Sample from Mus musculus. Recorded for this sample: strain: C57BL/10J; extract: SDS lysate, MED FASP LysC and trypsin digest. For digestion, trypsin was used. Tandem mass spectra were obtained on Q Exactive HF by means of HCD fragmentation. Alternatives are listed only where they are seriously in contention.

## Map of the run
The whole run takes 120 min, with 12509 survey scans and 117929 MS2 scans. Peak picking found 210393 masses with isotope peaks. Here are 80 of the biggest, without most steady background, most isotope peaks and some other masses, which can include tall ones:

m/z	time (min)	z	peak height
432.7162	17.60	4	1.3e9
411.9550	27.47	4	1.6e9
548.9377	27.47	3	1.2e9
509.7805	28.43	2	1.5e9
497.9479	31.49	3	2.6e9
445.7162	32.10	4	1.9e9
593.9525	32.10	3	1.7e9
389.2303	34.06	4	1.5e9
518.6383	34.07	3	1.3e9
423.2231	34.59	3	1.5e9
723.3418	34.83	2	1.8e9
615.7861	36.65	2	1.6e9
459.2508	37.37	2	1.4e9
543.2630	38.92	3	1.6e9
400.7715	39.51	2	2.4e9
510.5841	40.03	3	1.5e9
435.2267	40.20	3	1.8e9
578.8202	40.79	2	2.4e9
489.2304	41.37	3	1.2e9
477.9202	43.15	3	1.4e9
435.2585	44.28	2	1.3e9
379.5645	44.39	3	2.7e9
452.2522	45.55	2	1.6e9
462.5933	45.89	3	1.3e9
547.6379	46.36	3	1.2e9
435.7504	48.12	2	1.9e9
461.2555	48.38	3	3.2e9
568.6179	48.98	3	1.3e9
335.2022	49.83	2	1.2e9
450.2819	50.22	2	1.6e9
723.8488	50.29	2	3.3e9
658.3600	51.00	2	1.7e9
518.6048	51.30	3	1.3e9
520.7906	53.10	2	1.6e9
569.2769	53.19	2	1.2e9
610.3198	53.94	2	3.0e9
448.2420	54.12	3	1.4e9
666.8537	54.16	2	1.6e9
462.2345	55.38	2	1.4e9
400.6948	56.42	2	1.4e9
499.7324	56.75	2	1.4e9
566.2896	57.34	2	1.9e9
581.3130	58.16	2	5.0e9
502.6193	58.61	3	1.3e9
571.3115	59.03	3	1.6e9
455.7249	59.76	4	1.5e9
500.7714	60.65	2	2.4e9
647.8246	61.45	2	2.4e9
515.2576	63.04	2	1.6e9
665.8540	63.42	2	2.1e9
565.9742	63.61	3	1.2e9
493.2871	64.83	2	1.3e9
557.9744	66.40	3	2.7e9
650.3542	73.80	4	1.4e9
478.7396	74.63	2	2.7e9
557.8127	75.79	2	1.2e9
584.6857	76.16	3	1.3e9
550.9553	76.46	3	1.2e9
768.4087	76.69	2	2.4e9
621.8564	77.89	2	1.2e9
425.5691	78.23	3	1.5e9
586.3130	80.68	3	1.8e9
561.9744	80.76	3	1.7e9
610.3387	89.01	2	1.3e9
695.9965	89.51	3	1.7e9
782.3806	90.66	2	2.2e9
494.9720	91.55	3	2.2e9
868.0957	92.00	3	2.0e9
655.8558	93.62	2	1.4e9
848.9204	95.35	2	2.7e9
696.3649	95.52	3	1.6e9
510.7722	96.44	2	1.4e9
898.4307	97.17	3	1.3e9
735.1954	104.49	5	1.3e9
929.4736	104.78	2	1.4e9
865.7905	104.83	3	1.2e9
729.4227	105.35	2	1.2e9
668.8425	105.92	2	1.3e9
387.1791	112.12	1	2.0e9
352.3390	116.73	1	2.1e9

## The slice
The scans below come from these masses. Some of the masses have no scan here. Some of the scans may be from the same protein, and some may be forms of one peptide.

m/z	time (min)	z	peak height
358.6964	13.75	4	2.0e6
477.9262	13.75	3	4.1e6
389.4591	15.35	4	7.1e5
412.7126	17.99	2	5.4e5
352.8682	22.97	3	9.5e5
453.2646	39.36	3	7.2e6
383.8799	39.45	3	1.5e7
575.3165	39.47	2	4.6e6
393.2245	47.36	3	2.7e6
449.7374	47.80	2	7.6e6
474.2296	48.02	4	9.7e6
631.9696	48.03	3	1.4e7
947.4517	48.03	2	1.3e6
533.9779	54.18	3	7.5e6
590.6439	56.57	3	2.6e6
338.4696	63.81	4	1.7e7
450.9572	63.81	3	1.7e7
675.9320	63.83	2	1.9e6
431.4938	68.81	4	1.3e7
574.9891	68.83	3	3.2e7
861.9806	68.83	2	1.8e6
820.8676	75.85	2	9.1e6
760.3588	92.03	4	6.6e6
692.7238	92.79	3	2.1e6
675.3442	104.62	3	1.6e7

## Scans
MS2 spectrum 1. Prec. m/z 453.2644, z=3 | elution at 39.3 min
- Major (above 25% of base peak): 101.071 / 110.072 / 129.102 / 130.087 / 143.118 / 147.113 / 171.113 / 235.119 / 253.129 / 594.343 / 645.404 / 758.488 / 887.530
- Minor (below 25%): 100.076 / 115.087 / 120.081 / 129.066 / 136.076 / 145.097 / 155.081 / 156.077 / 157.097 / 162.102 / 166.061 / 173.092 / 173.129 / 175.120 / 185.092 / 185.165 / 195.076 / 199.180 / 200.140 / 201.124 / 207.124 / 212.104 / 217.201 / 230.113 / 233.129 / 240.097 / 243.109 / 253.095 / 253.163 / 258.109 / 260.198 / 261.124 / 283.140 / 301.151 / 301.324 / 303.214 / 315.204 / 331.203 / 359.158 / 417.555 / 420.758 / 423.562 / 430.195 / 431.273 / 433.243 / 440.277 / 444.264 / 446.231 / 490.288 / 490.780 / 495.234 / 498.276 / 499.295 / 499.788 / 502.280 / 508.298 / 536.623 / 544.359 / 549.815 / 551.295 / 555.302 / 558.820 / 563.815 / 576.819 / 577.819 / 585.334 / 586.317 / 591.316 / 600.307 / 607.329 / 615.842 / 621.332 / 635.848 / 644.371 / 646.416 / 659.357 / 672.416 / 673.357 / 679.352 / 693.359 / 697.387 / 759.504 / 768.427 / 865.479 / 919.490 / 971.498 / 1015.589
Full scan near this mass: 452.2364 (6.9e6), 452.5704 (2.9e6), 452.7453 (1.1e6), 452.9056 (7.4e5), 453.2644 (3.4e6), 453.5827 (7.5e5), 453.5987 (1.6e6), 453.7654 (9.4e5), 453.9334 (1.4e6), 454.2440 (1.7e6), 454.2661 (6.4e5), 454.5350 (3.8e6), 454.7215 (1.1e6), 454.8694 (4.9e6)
Fragment assignments: y1 +K = 147.113, y2 +R = 303.214, y3 +Q = 431.273, y4 +L = 544.359, y5 +T = 645.404, y6 +L = 758.488, y7 +E = 887.530, y8 +Q = 1015.589, y8²⁺ = 508.298, y9²⁺ +T = 558.820, y10²⁺ +A = 594.343, b2 +AV = 171.113, y1-H2O = 129.102, y1-NH3 = 130.087, y8-H2O²⁺ = 499.295, y8-NH3²⁺ = 499.788, y9-H2O²⁺ = 549.815, y10-H2O²⁺ = 585.334, a2 = 143.118, internal ATQ-H2O = 283.140, internal ATQ = 301.151, internal TQE = 359.158, internal ATQE = 430.195, imm. Q = 101.071
Peptide: AVATQELTLQRK
Match confidence: secure

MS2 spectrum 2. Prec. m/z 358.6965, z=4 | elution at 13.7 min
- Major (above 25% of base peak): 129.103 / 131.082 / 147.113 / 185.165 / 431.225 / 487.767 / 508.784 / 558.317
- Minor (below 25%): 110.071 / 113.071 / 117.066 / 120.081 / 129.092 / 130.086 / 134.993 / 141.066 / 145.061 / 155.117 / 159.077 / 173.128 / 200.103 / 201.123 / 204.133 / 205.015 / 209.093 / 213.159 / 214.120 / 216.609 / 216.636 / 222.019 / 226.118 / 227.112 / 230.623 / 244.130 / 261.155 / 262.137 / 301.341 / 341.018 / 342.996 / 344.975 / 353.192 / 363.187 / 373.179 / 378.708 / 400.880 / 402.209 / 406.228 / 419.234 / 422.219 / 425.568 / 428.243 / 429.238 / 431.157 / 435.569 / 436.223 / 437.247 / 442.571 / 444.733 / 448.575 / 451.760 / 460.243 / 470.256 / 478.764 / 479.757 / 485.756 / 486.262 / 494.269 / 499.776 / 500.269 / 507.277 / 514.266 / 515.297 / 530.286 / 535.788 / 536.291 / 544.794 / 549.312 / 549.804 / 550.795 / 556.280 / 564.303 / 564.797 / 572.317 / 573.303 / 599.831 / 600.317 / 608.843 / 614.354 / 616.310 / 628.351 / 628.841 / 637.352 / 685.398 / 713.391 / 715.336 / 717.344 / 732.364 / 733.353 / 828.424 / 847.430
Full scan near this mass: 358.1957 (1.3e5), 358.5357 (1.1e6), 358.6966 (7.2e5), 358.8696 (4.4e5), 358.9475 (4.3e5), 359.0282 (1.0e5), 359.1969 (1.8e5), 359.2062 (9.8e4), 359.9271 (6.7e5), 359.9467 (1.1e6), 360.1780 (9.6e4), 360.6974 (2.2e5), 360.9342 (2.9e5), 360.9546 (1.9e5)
Fragment assignments: y1 +K = 147.113, y2 +N = 261.155, y2²⁺ = 131.082, y7²⁺ = 451.760, y8²⁺ +N = 508.784, y9²⁺ +V = 558.317, y10²⁺ +T = 608.843, y10³⁺ = 406.228, y11²⁺ +G = 637.352, b2 +AS = 159.077, y1-H2O = 129.103, y1-NH3 = 130.086, y2-NH3 = 244.130, y5-NH3 = 616.310, y8-H2O²⁺ = 499.776, y8-NH3²⁺ = 500.269, y9-H2O²⁺ = 549.312, y9-NH3²⁺ = 549.804, y10-H2O²⁺ = 599.831, y11-H2O²⁺ = 628.351, y11-NH3²⁺ = 628.841, b2-H2O = 141.066
Peptide: ASGTVNIRTRDNK
Match confidence: secure

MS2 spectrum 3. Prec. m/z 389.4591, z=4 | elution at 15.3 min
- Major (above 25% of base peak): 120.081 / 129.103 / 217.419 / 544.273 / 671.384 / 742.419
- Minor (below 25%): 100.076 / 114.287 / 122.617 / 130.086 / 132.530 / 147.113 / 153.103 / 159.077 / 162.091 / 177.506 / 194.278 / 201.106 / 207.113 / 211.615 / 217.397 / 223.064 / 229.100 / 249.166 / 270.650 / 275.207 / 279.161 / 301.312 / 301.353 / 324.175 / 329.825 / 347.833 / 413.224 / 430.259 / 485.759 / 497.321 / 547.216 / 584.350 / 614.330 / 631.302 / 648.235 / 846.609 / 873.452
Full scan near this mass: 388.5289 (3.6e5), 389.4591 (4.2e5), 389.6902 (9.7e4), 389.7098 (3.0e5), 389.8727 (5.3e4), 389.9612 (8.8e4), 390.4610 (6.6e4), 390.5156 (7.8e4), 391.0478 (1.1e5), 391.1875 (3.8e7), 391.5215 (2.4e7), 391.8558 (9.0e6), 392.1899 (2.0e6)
Fragment assignments: y1 +K = 147.113, y4 +PRP = 497.321, y4²⁺ = 249.166, y5 +S = 584.350, y6 +S = 671.384, y7 +A = 742.419, y8 +M = 873.452, y9²⁺ +P = 485.759, y9³⁺ = 324.175, y1-H2O = 129.103, y1-NH3 = 130.086, internal QRQ = 413.224
Peptide: AQRQTPMASSPRPK
Match confidence: secure

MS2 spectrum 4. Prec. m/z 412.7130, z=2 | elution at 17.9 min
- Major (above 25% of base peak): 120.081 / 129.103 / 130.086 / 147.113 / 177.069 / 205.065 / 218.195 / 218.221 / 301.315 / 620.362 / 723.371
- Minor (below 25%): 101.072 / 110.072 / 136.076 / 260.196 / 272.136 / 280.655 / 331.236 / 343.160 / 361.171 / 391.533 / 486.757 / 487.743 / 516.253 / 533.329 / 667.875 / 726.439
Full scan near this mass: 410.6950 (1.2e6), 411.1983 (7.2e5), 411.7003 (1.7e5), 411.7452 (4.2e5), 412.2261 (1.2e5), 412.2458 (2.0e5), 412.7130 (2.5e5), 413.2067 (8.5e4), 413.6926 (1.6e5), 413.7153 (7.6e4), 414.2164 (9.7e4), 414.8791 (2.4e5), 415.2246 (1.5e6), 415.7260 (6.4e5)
Fragment assignments: y1 +K = 147.113, y2 +L = 260.196, y3 +A = 331.236, y5 +TT = 533.329, y6 +S = 620.362, y7 +C = 723.371, b2 +TC = 205.065, y1-H2O = 129.103, y1-NH3 = 130.086, a2 = 177.069, internal STTA = 361.171
Peptide: TCSTTALK
Match confidence: secure

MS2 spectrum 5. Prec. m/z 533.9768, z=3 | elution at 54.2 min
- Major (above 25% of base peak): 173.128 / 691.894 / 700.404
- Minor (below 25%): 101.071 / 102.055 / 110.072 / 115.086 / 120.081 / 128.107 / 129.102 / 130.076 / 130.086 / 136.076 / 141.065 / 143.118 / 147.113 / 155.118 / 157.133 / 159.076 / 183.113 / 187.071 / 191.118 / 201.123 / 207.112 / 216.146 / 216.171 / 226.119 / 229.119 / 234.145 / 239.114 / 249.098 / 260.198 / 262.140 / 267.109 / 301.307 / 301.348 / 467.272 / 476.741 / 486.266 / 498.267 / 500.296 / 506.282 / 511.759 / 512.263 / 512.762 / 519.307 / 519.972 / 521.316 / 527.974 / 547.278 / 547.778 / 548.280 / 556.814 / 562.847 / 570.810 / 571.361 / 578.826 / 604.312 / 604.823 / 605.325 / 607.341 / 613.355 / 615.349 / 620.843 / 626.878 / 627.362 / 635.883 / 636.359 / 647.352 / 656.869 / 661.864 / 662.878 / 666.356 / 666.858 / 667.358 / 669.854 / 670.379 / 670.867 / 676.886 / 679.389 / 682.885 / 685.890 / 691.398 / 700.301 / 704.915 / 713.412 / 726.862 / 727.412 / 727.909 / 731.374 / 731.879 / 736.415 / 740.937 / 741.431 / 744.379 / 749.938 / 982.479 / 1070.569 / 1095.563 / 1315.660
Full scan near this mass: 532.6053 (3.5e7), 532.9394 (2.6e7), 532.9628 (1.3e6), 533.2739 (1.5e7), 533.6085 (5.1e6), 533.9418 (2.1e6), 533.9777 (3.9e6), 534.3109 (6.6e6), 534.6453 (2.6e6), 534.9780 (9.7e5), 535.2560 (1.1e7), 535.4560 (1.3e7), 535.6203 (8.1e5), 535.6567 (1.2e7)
Fragment assignments: y1 +K = 147.113, y2 +L = 260.198, y9²⁺ = 571.361, y10²⁺ +E = 635.883, y11²⁺ +E = 700.404, y11³⁺ = 467.272, y12²⁺ +V = 749.938, y12³⁺ = 500.296, b2 +TV = 201.123, b8²⁺ = 486.266, b11²⁺ +LQQ = 670.867, b12²⁺ +L = 727.412, y1-H2O = 129.102, y1-NH3 = 130.086, y9-NH3²⁺ = 562.847, y10-H2O²⁺ = 626.878, y11-H2O²⁺ = 691.398, y11-NH3²⁺ = 691.894, y12-H2O²⁺ = 740.937, y12-NH3²⁺ = 741.431, b2-H2O = 183.113, b11-H2O²⁺ = 661.864, a2 = 173.128, precursor-H2O³⁺ = 527.974, internal VE = 229.119, imm. Q = 101.071, imm. E = 102.055, b12²⁺ 13C = 727.909
Peptide: TVEETVRRLQQLK
Match confidence: secure

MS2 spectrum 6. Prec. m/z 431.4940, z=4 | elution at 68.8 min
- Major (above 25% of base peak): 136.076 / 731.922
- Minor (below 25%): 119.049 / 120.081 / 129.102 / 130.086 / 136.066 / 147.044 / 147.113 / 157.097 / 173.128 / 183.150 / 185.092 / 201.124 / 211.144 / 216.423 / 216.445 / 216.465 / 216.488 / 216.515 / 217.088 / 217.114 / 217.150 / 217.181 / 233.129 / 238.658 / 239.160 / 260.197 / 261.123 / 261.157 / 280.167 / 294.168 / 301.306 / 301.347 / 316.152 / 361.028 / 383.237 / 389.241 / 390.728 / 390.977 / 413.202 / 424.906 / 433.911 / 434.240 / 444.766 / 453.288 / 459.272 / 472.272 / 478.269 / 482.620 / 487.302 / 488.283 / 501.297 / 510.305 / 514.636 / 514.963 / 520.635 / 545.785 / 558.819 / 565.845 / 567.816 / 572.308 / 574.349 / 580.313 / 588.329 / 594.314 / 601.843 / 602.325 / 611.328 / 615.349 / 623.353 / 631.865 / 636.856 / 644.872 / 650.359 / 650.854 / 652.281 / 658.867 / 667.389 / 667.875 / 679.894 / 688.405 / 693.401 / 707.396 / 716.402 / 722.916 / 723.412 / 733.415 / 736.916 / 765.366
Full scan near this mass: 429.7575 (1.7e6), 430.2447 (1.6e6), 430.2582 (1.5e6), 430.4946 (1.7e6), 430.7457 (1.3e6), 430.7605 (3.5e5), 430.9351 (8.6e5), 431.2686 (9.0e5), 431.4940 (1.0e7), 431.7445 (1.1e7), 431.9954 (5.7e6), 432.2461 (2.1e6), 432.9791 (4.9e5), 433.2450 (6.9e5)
Fragment assignments: y1 +K = 147.113, y2 +L = 260.197, y7²⁺ = 453.288, y9²⁺ +LE = 574.349, y9³⁺ = 383.237, y10²⁺ +D = 631.865, y11²⁺ +L = 688.405, y11³⁺ = 459.272, y12²⁺ +S = 731.922, y12³⁺ = 488.283, y13³⁺ +P = 520.635, y13⁴⁺ = 390.728, b2 +YP = 261.123, b10²⁺ = 594.314, y1-H2O = 129.102, y1-NH3 = 130.086, y10-NH3²⁺ = 623.353, y11-NH3²⁺ = 679.894, y12-H2O²⁺ = 722.916, y12-NH3²⁺ = 723.412, a2 = 233.129, internal PS-CO = 157.097, internal SL-CO = 173.128, internal PS = 185.092, internal SL = 201.124, internal SLD = 316.152, internal PSLD = 413.202, imm. Y = 136.076, y13⁴⁺ 13C = 390.977
Peptide: YPSLDLERRGYLLK
Match confidence: probable

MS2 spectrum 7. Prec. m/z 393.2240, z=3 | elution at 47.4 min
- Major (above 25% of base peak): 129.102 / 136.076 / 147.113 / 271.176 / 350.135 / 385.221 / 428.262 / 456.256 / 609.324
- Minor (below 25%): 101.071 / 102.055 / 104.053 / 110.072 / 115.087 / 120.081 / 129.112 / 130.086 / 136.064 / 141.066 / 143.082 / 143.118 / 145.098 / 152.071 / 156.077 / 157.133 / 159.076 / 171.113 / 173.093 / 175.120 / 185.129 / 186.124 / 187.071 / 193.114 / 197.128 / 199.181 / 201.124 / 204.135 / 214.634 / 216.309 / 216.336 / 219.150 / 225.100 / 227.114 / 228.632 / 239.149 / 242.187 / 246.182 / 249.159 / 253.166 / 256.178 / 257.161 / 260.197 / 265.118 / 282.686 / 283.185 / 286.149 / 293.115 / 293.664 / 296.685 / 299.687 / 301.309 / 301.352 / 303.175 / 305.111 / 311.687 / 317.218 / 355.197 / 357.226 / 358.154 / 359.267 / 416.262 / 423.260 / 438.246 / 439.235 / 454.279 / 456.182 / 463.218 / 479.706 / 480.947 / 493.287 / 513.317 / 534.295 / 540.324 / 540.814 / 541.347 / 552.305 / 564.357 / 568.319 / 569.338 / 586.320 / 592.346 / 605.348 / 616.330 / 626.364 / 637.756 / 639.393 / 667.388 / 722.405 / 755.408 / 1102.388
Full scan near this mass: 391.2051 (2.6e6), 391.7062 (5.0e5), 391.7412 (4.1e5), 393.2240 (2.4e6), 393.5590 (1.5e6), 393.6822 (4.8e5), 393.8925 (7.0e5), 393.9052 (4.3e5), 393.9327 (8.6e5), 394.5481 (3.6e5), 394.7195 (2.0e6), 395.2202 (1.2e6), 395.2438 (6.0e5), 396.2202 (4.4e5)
Fragment assignments: y1 +K = 147.113, y2 +L = 260.197, y3 +Y = 423.260, y4 +E = 552.305, y5 +G = 609.324, y6 +L = 722.405, b2 +VR = 256.178, b3 +E = 385.221, b3²⁺ = 193.114, b4 +A = 456.256, b4²⁺ = 228.632, b5 +L = 569.338, b6 +G = 626.364, b7 +E = 755.408, y1-H2O = 129.102, y1-NH3 = 130.086, y2-H2O = 242.187, y4-H2O = 534.295, b2-NH3 = 239.149, b2-NH3²⁺ = 120.081, b4-H2O = 438.246, b4-NH3 = 439.235, a3 = 357.226, a4 = 428.262, a5 = 541.347, internal LG-CO = 143.118, internal AL-CO = 157.133, internal GE-CO = 159.076, internal LG = 171.113, internal AL = 185.129, internal GE = 187.071, internal EY-CO = 265.118, internal RE = 286.149, internal EY = 293.115, internal GEY = 350.135, internal LGEY = 463.218, imm. E = 102.055, imm. R = 129.112, imm. Y = 136.076
Peptide: VREALGEYLK
Match confidence: secure

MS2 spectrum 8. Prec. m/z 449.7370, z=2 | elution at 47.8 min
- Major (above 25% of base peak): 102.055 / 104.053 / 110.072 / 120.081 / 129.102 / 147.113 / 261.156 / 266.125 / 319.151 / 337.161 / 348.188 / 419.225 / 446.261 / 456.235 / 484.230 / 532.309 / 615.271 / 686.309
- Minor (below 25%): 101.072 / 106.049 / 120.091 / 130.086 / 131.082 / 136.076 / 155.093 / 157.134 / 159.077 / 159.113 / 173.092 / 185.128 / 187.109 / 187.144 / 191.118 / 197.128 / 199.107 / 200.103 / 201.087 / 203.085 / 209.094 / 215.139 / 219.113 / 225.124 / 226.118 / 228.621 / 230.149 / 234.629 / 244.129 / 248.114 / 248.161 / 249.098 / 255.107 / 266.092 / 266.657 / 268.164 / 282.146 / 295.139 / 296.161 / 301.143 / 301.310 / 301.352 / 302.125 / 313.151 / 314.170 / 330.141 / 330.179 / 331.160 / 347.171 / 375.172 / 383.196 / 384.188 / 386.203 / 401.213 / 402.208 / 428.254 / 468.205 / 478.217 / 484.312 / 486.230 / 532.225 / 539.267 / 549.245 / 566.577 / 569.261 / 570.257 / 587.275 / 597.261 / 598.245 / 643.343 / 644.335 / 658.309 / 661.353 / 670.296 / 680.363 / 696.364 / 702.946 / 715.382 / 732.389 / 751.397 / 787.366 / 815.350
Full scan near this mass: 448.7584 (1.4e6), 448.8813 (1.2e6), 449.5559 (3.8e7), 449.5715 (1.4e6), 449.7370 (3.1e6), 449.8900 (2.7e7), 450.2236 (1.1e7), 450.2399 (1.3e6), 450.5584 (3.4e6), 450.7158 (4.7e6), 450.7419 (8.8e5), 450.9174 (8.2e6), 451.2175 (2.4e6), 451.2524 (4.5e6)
Fragment assignments: no ion series assigned
Peptide: no peptide assigned
Part of the spectrum fits: HQAFMAELASNK [z=3] - y1 = 147.113, y2 = 261.156, b2 = 266.125, b3 = 337.161, y3 = 348.188, y4 = 419.225, b4 = 484.230, y5 = 532.309, b5 = 615.271, y6 = 661.353, b6 = 686.309, y7 = 732.389, b7 = 815.350

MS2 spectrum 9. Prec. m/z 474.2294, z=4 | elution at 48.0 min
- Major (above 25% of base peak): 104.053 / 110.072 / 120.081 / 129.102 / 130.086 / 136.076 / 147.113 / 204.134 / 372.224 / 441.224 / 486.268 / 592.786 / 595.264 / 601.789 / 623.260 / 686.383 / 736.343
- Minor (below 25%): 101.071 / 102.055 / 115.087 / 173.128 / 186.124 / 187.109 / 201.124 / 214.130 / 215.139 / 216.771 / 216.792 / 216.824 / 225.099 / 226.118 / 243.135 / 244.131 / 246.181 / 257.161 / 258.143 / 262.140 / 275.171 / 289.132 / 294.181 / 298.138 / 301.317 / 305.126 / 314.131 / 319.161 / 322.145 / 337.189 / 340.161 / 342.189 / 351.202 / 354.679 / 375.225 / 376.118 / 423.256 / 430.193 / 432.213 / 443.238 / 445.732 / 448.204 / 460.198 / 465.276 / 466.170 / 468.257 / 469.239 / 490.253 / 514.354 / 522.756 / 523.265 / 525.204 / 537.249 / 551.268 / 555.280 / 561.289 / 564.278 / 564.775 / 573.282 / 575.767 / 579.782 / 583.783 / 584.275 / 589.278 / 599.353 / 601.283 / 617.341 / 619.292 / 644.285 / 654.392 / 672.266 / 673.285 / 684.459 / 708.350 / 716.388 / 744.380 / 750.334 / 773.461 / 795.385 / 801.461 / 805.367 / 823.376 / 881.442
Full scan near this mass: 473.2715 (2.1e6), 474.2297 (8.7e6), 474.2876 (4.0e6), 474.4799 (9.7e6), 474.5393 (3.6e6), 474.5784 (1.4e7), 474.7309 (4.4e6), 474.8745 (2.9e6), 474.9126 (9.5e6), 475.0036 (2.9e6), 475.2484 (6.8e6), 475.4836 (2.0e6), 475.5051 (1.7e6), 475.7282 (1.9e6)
Fragment assignments: y1 +K = 147.113, y2 +G = 204.134, y3 +D = 319.161, y4 +E = 448.204, y5 +L = 561.289, y10²⁺ = 575.767, b2 +RG = 214.130, b3 +Q = 342.189, b4 +T = 443.238, b7 +CVV = 744.380, b8 +H = 881.442, b8²⁺ = 441.224, b9²⁺ +Y = 522.756, b10²⁺ +T = 573.282, b11²⁺ +G = 601.789, y1-H2O = 129.102, y1-NH3 = 130.086, y2-H2O = 186.124, y2-NH3 = 187.109, y4-H2O = 430.193, b10-H2O²⁺ = 564.278, b11-H2O²⁺ = 592.786, a7 = 716.388, imm. Q = 101.071, imm. E = 102.055, imm. M = 104.053, imm. H = 110.072, imm. Y = 136.076, b10-H2O²⁺ 13C = 564.775
Peptide: RGQTCVVHYTGMLEDGK
Match confidence: secure
Apparently also in the isolation window: ERACYLSINPQK [z=3] - y2 = 275.171, y3 = 372.224, b4 = 460.198, y4 = 486.268, y5 = 599.353, b5 = 623.260, y6 = 686.383, b6 = 736.343, b7 = 823.376

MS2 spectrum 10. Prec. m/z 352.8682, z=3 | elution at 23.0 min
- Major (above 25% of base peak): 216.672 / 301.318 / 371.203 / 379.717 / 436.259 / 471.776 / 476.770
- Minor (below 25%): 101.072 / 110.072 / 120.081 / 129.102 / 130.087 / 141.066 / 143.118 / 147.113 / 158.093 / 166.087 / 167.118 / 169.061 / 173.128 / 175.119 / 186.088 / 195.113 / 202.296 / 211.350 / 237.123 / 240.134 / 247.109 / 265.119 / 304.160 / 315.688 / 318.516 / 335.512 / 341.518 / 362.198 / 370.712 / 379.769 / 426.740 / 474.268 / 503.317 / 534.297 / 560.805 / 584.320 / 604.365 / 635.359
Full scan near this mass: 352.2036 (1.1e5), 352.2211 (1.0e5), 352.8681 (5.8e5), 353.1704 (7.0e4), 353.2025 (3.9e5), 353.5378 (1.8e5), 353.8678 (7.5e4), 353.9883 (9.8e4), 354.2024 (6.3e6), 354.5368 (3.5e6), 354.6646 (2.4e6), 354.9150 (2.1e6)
Fragment assignments: y1 +R = 175.119, y2 +E = 304.160, y4 +AV = 474.268, y5²⁺ +R = 315.688, y6²⁺ +Q = 379.717, y7²⁺ +L = 436.259, y8²⁺ +A = 471.776, b2 +NA = 186.088, y6-H2O²⁺ = 370.712, y6-NH3²⁺ = 371.203, b2-NH3 = 169.061, a2 = 158.093, imm. Q = 101.072
Peptide: NALQRAVER
Match confidence: secure

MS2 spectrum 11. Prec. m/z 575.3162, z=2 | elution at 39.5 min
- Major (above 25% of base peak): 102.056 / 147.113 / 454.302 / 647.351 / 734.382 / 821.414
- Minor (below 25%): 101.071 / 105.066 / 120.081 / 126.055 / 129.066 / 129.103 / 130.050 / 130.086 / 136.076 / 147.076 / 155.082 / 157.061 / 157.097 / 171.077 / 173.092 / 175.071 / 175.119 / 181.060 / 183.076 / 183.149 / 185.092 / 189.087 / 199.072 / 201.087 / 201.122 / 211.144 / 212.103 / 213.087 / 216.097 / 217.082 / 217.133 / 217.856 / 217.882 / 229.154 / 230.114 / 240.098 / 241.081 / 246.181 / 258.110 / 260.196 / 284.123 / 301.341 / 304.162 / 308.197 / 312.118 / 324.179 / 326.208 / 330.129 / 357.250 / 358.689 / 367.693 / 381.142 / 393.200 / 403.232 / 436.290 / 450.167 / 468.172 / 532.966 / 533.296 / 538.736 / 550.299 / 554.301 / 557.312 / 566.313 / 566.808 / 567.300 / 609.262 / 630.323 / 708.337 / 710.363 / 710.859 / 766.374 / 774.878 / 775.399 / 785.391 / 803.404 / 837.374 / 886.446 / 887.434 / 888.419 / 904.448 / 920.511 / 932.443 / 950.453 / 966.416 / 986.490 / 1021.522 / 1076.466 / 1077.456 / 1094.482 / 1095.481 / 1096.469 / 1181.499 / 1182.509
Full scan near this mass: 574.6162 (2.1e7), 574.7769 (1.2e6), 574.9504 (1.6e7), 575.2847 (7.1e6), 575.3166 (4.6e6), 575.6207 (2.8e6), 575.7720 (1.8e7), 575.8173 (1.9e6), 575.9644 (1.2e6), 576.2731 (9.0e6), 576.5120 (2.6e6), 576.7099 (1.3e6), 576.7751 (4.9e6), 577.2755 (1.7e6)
Fragment assignments: y1 +K = 147.113, y2 +V = 246.181, y7 = 920.511, b2 +QT = 230.114, b6 = 775.399, b7 +E = 904.448, y1-H2O = 129.103, y1-NH3 = 130.086, y2-NH3 = 229.154, b2-H2O = 212.103, b2-NH3 = 213.087, b7-H2O = 886.446, b7-NH3 = 887.434, b8-NH3 = 986.490, a1 = 101.071, precursor-H2O²⁺ = 566.313, precursor-NH3²⁺ = 566.808, imm. E = 102.056, imm. F = 120.081
Peptide: QTFERLEVK
Match confidence: probable

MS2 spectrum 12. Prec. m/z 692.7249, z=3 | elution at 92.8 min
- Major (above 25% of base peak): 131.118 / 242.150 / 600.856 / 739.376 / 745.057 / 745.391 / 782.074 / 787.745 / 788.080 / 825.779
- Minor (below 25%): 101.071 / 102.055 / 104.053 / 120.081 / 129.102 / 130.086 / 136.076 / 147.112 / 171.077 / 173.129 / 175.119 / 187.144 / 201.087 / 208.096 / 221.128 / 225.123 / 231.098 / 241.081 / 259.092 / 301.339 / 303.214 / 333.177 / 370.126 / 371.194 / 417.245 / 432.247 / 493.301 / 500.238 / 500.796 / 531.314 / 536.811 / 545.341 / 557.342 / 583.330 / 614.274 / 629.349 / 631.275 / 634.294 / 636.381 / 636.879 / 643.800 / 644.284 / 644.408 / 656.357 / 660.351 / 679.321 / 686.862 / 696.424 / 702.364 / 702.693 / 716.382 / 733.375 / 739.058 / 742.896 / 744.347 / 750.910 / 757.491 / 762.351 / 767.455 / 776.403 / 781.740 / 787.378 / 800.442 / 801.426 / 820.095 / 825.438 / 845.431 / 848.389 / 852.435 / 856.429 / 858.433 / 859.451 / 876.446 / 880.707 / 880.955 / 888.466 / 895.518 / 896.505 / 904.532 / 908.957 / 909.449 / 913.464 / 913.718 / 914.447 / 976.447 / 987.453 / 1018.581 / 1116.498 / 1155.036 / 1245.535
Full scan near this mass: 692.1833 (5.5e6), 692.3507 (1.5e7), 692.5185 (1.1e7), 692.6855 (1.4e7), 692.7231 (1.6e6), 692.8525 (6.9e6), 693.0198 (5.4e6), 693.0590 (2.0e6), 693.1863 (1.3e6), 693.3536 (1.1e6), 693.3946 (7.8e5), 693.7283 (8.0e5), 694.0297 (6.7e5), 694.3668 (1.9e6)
Fragment assignments: y1 +K = 147.112, y3 +GE = 333.177, y4 +V = 432.247, y5 +V = 531.314, y6 +L = 644.408, y7 +I = 757.491, y8 +F = 904.532, y9 +N = 1018.581, b5 = 583.330, b6 +L = 696.424, b7 +A = 767.455, b8 +Q = 895.518, b11²⁺ +YNF = 660.351, y1-H2O = 129.102, y1-NH3 = 130.086, y9-H2O²⁺ = 500.796, imm. Q = 101.071, imm. E = 102.055, imm. F = 120.081, imm. Y = 136.076
Peptide: IRNAQLAQYNFILVVGEK
Match confidence: probable

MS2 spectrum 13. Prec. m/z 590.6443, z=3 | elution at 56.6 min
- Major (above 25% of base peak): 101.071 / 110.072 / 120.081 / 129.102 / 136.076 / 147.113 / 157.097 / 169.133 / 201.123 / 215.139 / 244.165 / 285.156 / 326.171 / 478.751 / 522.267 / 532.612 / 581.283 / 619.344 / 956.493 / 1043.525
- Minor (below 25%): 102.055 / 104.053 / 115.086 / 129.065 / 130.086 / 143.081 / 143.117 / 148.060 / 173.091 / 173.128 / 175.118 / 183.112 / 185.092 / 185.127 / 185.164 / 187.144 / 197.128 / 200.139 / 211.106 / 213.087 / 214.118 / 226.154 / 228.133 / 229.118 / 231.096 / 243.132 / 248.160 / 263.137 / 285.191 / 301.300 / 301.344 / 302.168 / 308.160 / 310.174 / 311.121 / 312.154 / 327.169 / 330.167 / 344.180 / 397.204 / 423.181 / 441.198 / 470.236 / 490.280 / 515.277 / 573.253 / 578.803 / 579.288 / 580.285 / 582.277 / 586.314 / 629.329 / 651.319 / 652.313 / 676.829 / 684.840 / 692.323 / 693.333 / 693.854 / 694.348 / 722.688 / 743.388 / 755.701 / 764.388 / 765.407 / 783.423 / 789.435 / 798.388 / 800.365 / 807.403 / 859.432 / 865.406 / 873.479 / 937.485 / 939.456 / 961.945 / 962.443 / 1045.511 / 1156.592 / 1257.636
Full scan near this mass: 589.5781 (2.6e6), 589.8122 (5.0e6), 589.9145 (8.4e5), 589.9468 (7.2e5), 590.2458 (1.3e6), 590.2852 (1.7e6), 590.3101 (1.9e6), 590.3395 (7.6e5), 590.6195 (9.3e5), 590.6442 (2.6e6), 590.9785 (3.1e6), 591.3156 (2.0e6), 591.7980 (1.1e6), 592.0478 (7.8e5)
Fragment assignments: y1 +K = 147.113, y2 +P = 244.165, y8 = 859.432, y9 +P = 956.493, y9²⁺ = 478.751, y10 +S = 1043.525, y10²⁺ = 522.267, y11²⁺ +I = 578.803, y12²⁺ +T = 629.329, y13²⁺ +E = 693.854, y14²⁺ +V = 743.388, b2 +GV = 157.097, b3 +Q = 285.156, y1-NH3 = 130.086, y2-H2O = 226.154, y9-NH3 = 939.456, y9-NH3²⁺ = 470.236, y13-H2O²⁺ = 684.840, a2 = 129.102, internal TIS = 302.168, internal VET-H2O = 312.154, internal ETI-H2O = 326.171, internal VET = 330.167, internal ETI = 344.180, imm. Q = 101.071, imm. E = 102.055, imm. F = 120.081
Peptide: GVQVETISPGD(-18.01)GRTFPK
Match confidence: uncertain
Also possible: GVQVETISPGDGRT(-18.01)FPK, outside chance

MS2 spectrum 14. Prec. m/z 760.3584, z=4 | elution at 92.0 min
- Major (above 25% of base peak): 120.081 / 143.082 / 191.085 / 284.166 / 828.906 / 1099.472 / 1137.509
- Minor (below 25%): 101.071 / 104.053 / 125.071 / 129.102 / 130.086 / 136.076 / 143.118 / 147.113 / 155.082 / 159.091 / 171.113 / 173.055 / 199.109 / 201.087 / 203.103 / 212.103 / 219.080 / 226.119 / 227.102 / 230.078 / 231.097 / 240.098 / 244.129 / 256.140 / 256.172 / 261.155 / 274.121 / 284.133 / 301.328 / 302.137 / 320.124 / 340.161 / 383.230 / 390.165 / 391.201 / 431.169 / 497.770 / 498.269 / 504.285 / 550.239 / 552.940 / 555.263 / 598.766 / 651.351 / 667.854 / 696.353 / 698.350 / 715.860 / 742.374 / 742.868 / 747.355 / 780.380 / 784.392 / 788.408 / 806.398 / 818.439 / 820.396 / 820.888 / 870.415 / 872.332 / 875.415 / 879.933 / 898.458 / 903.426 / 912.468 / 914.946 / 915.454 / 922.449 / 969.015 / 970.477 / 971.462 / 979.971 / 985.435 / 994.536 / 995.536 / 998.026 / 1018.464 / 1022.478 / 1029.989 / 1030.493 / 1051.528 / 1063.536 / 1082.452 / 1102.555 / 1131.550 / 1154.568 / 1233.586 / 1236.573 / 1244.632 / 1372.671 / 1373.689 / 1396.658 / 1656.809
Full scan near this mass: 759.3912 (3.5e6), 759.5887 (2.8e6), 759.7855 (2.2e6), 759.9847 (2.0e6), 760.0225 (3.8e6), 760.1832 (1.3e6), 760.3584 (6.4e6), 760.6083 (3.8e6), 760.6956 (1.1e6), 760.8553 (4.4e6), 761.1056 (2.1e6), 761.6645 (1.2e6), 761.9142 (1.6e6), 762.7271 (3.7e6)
Fragment assignments: y1 +K = 147.113, y2 +N = 261.155, y4 +MY = 555.263, y9 = 1154.568, y11²⁺ +YI = 715.860, y12²⁺ +E = 780.380, y13 +P = 1656.809, y13²⁺ = 828.906, y13³⁺ = 552.940, y15²⁺ +PW = 970.477, b2 +DG = 173.055, b3 +G = 230.078, b11 = 985.435, b12 +N = 1099.472, b12²⁺ = 550.239, b13²⁺ +P = 598.766, y1-H2O = 129.102, y1-NH3 = 130.086, y2-NH3 = 244.129, y7-NH3 = 922.449, y13-NH3²⁺ = 820.396, y24-NH3²⁺ = 1396.658, b12-NH3 = 1082.452, b23-H2O²⁺ = 1233.586, internal PEY = 390.165, imm. M = 104.053, imm. Y = 136.076, imm. W = 159.091
Peptide: DGGGDGGRAELNPWPEYINTRLDMYNK
Match confidence: secure

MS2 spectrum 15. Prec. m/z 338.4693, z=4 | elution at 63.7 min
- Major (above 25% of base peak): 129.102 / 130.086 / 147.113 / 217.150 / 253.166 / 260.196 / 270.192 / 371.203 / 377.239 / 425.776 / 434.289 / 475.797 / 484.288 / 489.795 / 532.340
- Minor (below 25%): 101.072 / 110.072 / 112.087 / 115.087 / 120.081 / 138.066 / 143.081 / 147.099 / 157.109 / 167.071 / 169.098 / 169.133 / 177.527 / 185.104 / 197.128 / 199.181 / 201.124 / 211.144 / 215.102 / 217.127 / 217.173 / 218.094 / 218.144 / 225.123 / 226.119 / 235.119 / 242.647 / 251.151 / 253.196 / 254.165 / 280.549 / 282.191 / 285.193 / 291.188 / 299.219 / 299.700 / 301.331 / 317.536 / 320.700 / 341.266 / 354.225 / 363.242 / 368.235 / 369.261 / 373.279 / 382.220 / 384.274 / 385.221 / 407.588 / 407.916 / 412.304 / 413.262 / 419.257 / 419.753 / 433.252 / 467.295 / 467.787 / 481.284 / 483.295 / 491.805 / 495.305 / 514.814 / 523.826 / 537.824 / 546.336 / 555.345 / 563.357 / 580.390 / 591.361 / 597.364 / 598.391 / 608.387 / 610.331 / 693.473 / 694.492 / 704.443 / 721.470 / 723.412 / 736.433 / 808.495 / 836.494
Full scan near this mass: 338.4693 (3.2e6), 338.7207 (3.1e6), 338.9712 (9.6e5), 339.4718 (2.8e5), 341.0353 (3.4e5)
Fragment assignments: y1 +K = 147.113, y2 +L = 260.196, y3 +L = 373.279, y5 +PQ = 598.391, y5²⁺ = 299.700, y7²⁺ +IR = 434.289, y8²⁺ +D = 491.805, y10³⁺ +RV = 413.262, b2 +LR = 270.192, b3 +V = 369.261, b4 +D = 484.288, b4²⁺ = 242.647, b6²⁺ +IR = 377.239, b8²⁺ +PQ = 489.795, b9²⁺ +L = 546.336, y1-H2O = 129.102, y1-NH3 = 130.086, y5-NH3²⁺ = 291.188, y7-NH3²⁺ = 425.776, y8-NH3²⁺ = 483.295, b2-NH3 = 253.166, b6-H2O²⁺ = 368.235, b8-NH3²⁺ = 481.284, b9-NH3²⁺ = 537.824, a3 = 341.266, internal VD = 215.102, internal PQ = 226.119, internal RVD = 371.203, internal RPQ = 382.220, internal DIR = 385.221, internal IRPQ = 495.305, imm. Q = 101.072, imm. R-NH3 = 112.087
Peptide: LRVDIRPQLLK
Match confidence: secure

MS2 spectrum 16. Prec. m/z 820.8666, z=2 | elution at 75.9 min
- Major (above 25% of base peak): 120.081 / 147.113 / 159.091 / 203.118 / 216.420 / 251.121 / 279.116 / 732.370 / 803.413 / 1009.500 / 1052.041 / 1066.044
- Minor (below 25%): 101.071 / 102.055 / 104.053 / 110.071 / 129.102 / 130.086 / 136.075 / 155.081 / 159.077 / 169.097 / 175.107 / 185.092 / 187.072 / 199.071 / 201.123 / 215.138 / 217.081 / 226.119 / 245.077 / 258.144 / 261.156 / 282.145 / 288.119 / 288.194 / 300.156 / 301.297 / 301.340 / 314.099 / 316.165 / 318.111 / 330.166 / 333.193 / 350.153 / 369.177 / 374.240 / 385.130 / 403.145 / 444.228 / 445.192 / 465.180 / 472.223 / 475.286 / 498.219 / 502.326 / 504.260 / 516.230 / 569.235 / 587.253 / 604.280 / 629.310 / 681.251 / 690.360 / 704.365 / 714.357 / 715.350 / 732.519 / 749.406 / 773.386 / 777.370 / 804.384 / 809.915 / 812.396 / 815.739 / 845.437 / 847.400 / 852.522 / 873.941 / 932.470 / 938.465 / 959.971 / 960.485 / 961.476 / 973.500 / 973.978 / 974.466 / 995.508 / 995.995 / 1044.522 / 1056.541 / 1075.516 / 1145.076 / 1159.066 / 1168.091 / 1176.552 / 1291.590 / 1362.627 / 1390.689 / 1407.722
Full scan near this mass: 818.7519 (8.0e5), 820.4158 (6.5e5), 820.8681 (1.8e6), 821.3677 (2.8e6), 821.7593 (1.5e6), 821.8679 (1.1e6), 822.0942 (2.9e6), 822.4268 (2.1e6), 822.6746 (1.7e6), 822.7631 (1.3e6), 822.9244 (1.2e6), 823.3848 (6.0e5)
Fragment assignments: y1 +K = 147.113, y2 +N = 261.156, y3 +L = 374.240, y4 +T = 475.286, y7 +PGC = 732.370, y8 +D = 847.400, y9 +L = 960.485, y10 +D = 1075.516, y11 +T = 1176.552, y12 +D = 1291.590, y13 +A = 1362.627, b2 +FM = 279.116, b3 +A = 350.153, b4 +D = 465.180, b6 +TD = 681.251, y1-H2O = 129.102, y1-NH3 = 130.086, y7-H2O = 714.357, y7-NH3 = 715.350, y9-NH3²⁺ = 472.223, a2 = 251.121, internal ADT = 288.119, internal MAD = 318.111, internal TDL = 330.166, internal ADTD = 403.145, internal DTDL = 445.192, imm. M = 104.053, imm. F = 120.081
Peptide: FMADTDLDPGCTLNK
Match confidence: secure

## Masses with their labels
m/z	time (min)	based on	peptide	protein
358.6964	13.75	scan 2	ASGTVNIRTRDNK	Tars1
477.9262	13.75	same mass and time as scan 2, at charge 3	ASGTVNIRTRDNK	Tars1
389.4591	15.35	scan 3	AQRQTPMASSPRPK	Hp1bp3
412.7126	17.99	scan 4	TCSTTALK	Hp1bp3
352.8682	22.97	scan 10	NALQRAVER	Hp1bp3
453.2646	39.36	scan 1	AVATQELTLQRK	Ahsa2
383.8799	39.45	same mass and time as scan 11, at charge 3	QTFERLEVK	Tars1
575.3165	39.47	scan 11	QTFERLEVK	Tars1
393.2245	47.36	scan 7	VREALGEYLK	Ahsa2
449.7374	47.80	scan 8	unlabelled	-
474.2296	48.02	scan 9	RGQTCVVHYTGMLEDGK	Fkbp1a
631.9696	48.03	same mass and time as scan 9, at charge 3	RGQTCVVHYTGMLEDGK	Fkbp1a
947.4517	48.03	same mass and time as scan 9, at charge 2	RGQTCVVHYTGMLEDGK	Fkbp1a
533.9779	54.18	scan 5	TVEETVRRLQQLK	Tars1
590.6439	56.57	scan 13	GVQVETISPGD(-18.01)GRTFPK (site uncertain)	Fkbp1a
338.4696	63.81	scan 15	LRVDIRPQLLK	Hp1bp3
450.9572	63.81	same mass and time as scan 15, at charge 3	LRVDIRPQLLK	Hp1bp3
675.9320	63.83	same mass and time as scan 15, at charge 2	LRVDIRPQLLK	Hp1bp3
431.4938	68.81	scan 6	YPSLDLERRGYLLK	a variant or close relative of Hp1bp3
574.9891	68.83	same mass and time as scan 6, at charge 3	YPSLDLERRGYLLK	a variant or close relative of Hp1bp3
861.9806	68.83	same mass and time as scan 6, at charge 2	YPSLDLERRGYLLK	a variant or close relative of Hp1bp3
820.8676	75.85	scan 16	FMADTDLDPGCTLNK	Tars1
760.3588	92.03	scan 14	DGGGDGGRAELNPWPEYINTRLDMYNK	Tars1
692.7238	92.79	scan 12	IRNAQLAQYNFILVVGEK	Tars1 (or a close relative)
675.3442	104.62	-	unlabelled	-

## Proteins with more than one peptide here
- Scans 1 and 7: 2 peptides of Activator of 90 kDa heat shock protein ATPase homolog 2 (Ahsa2, Q8N9S3). These scans cover residues 144-153 and 169-180 of its 331 residues.
- Scans 2, 5, 11, 12, 14 and 16: 6 peptides of Threonine--tRNA ligase 1, cytoplasmic (Tars1, Q9D0R2). These scans cover residues 36-62, 213-221, 645-659, 661-678, 681-693 and 699-711 of its 722 residues. 1 of the peptides could also come from a close relative.
- Scans 3, 4, 6, 10 and 15: 5 peptides of Heterochromatin protein 1-binding protein 3 (Hp1bp3, Q3TEA8) or of its close relatives.
- Scans 9 and 13: 2 peptides of Peptidyl-prolyl cis-trans isomerase FKBP1A (Fkbp1a, P26883). These scans cover residues 2-35 of its 108 residues.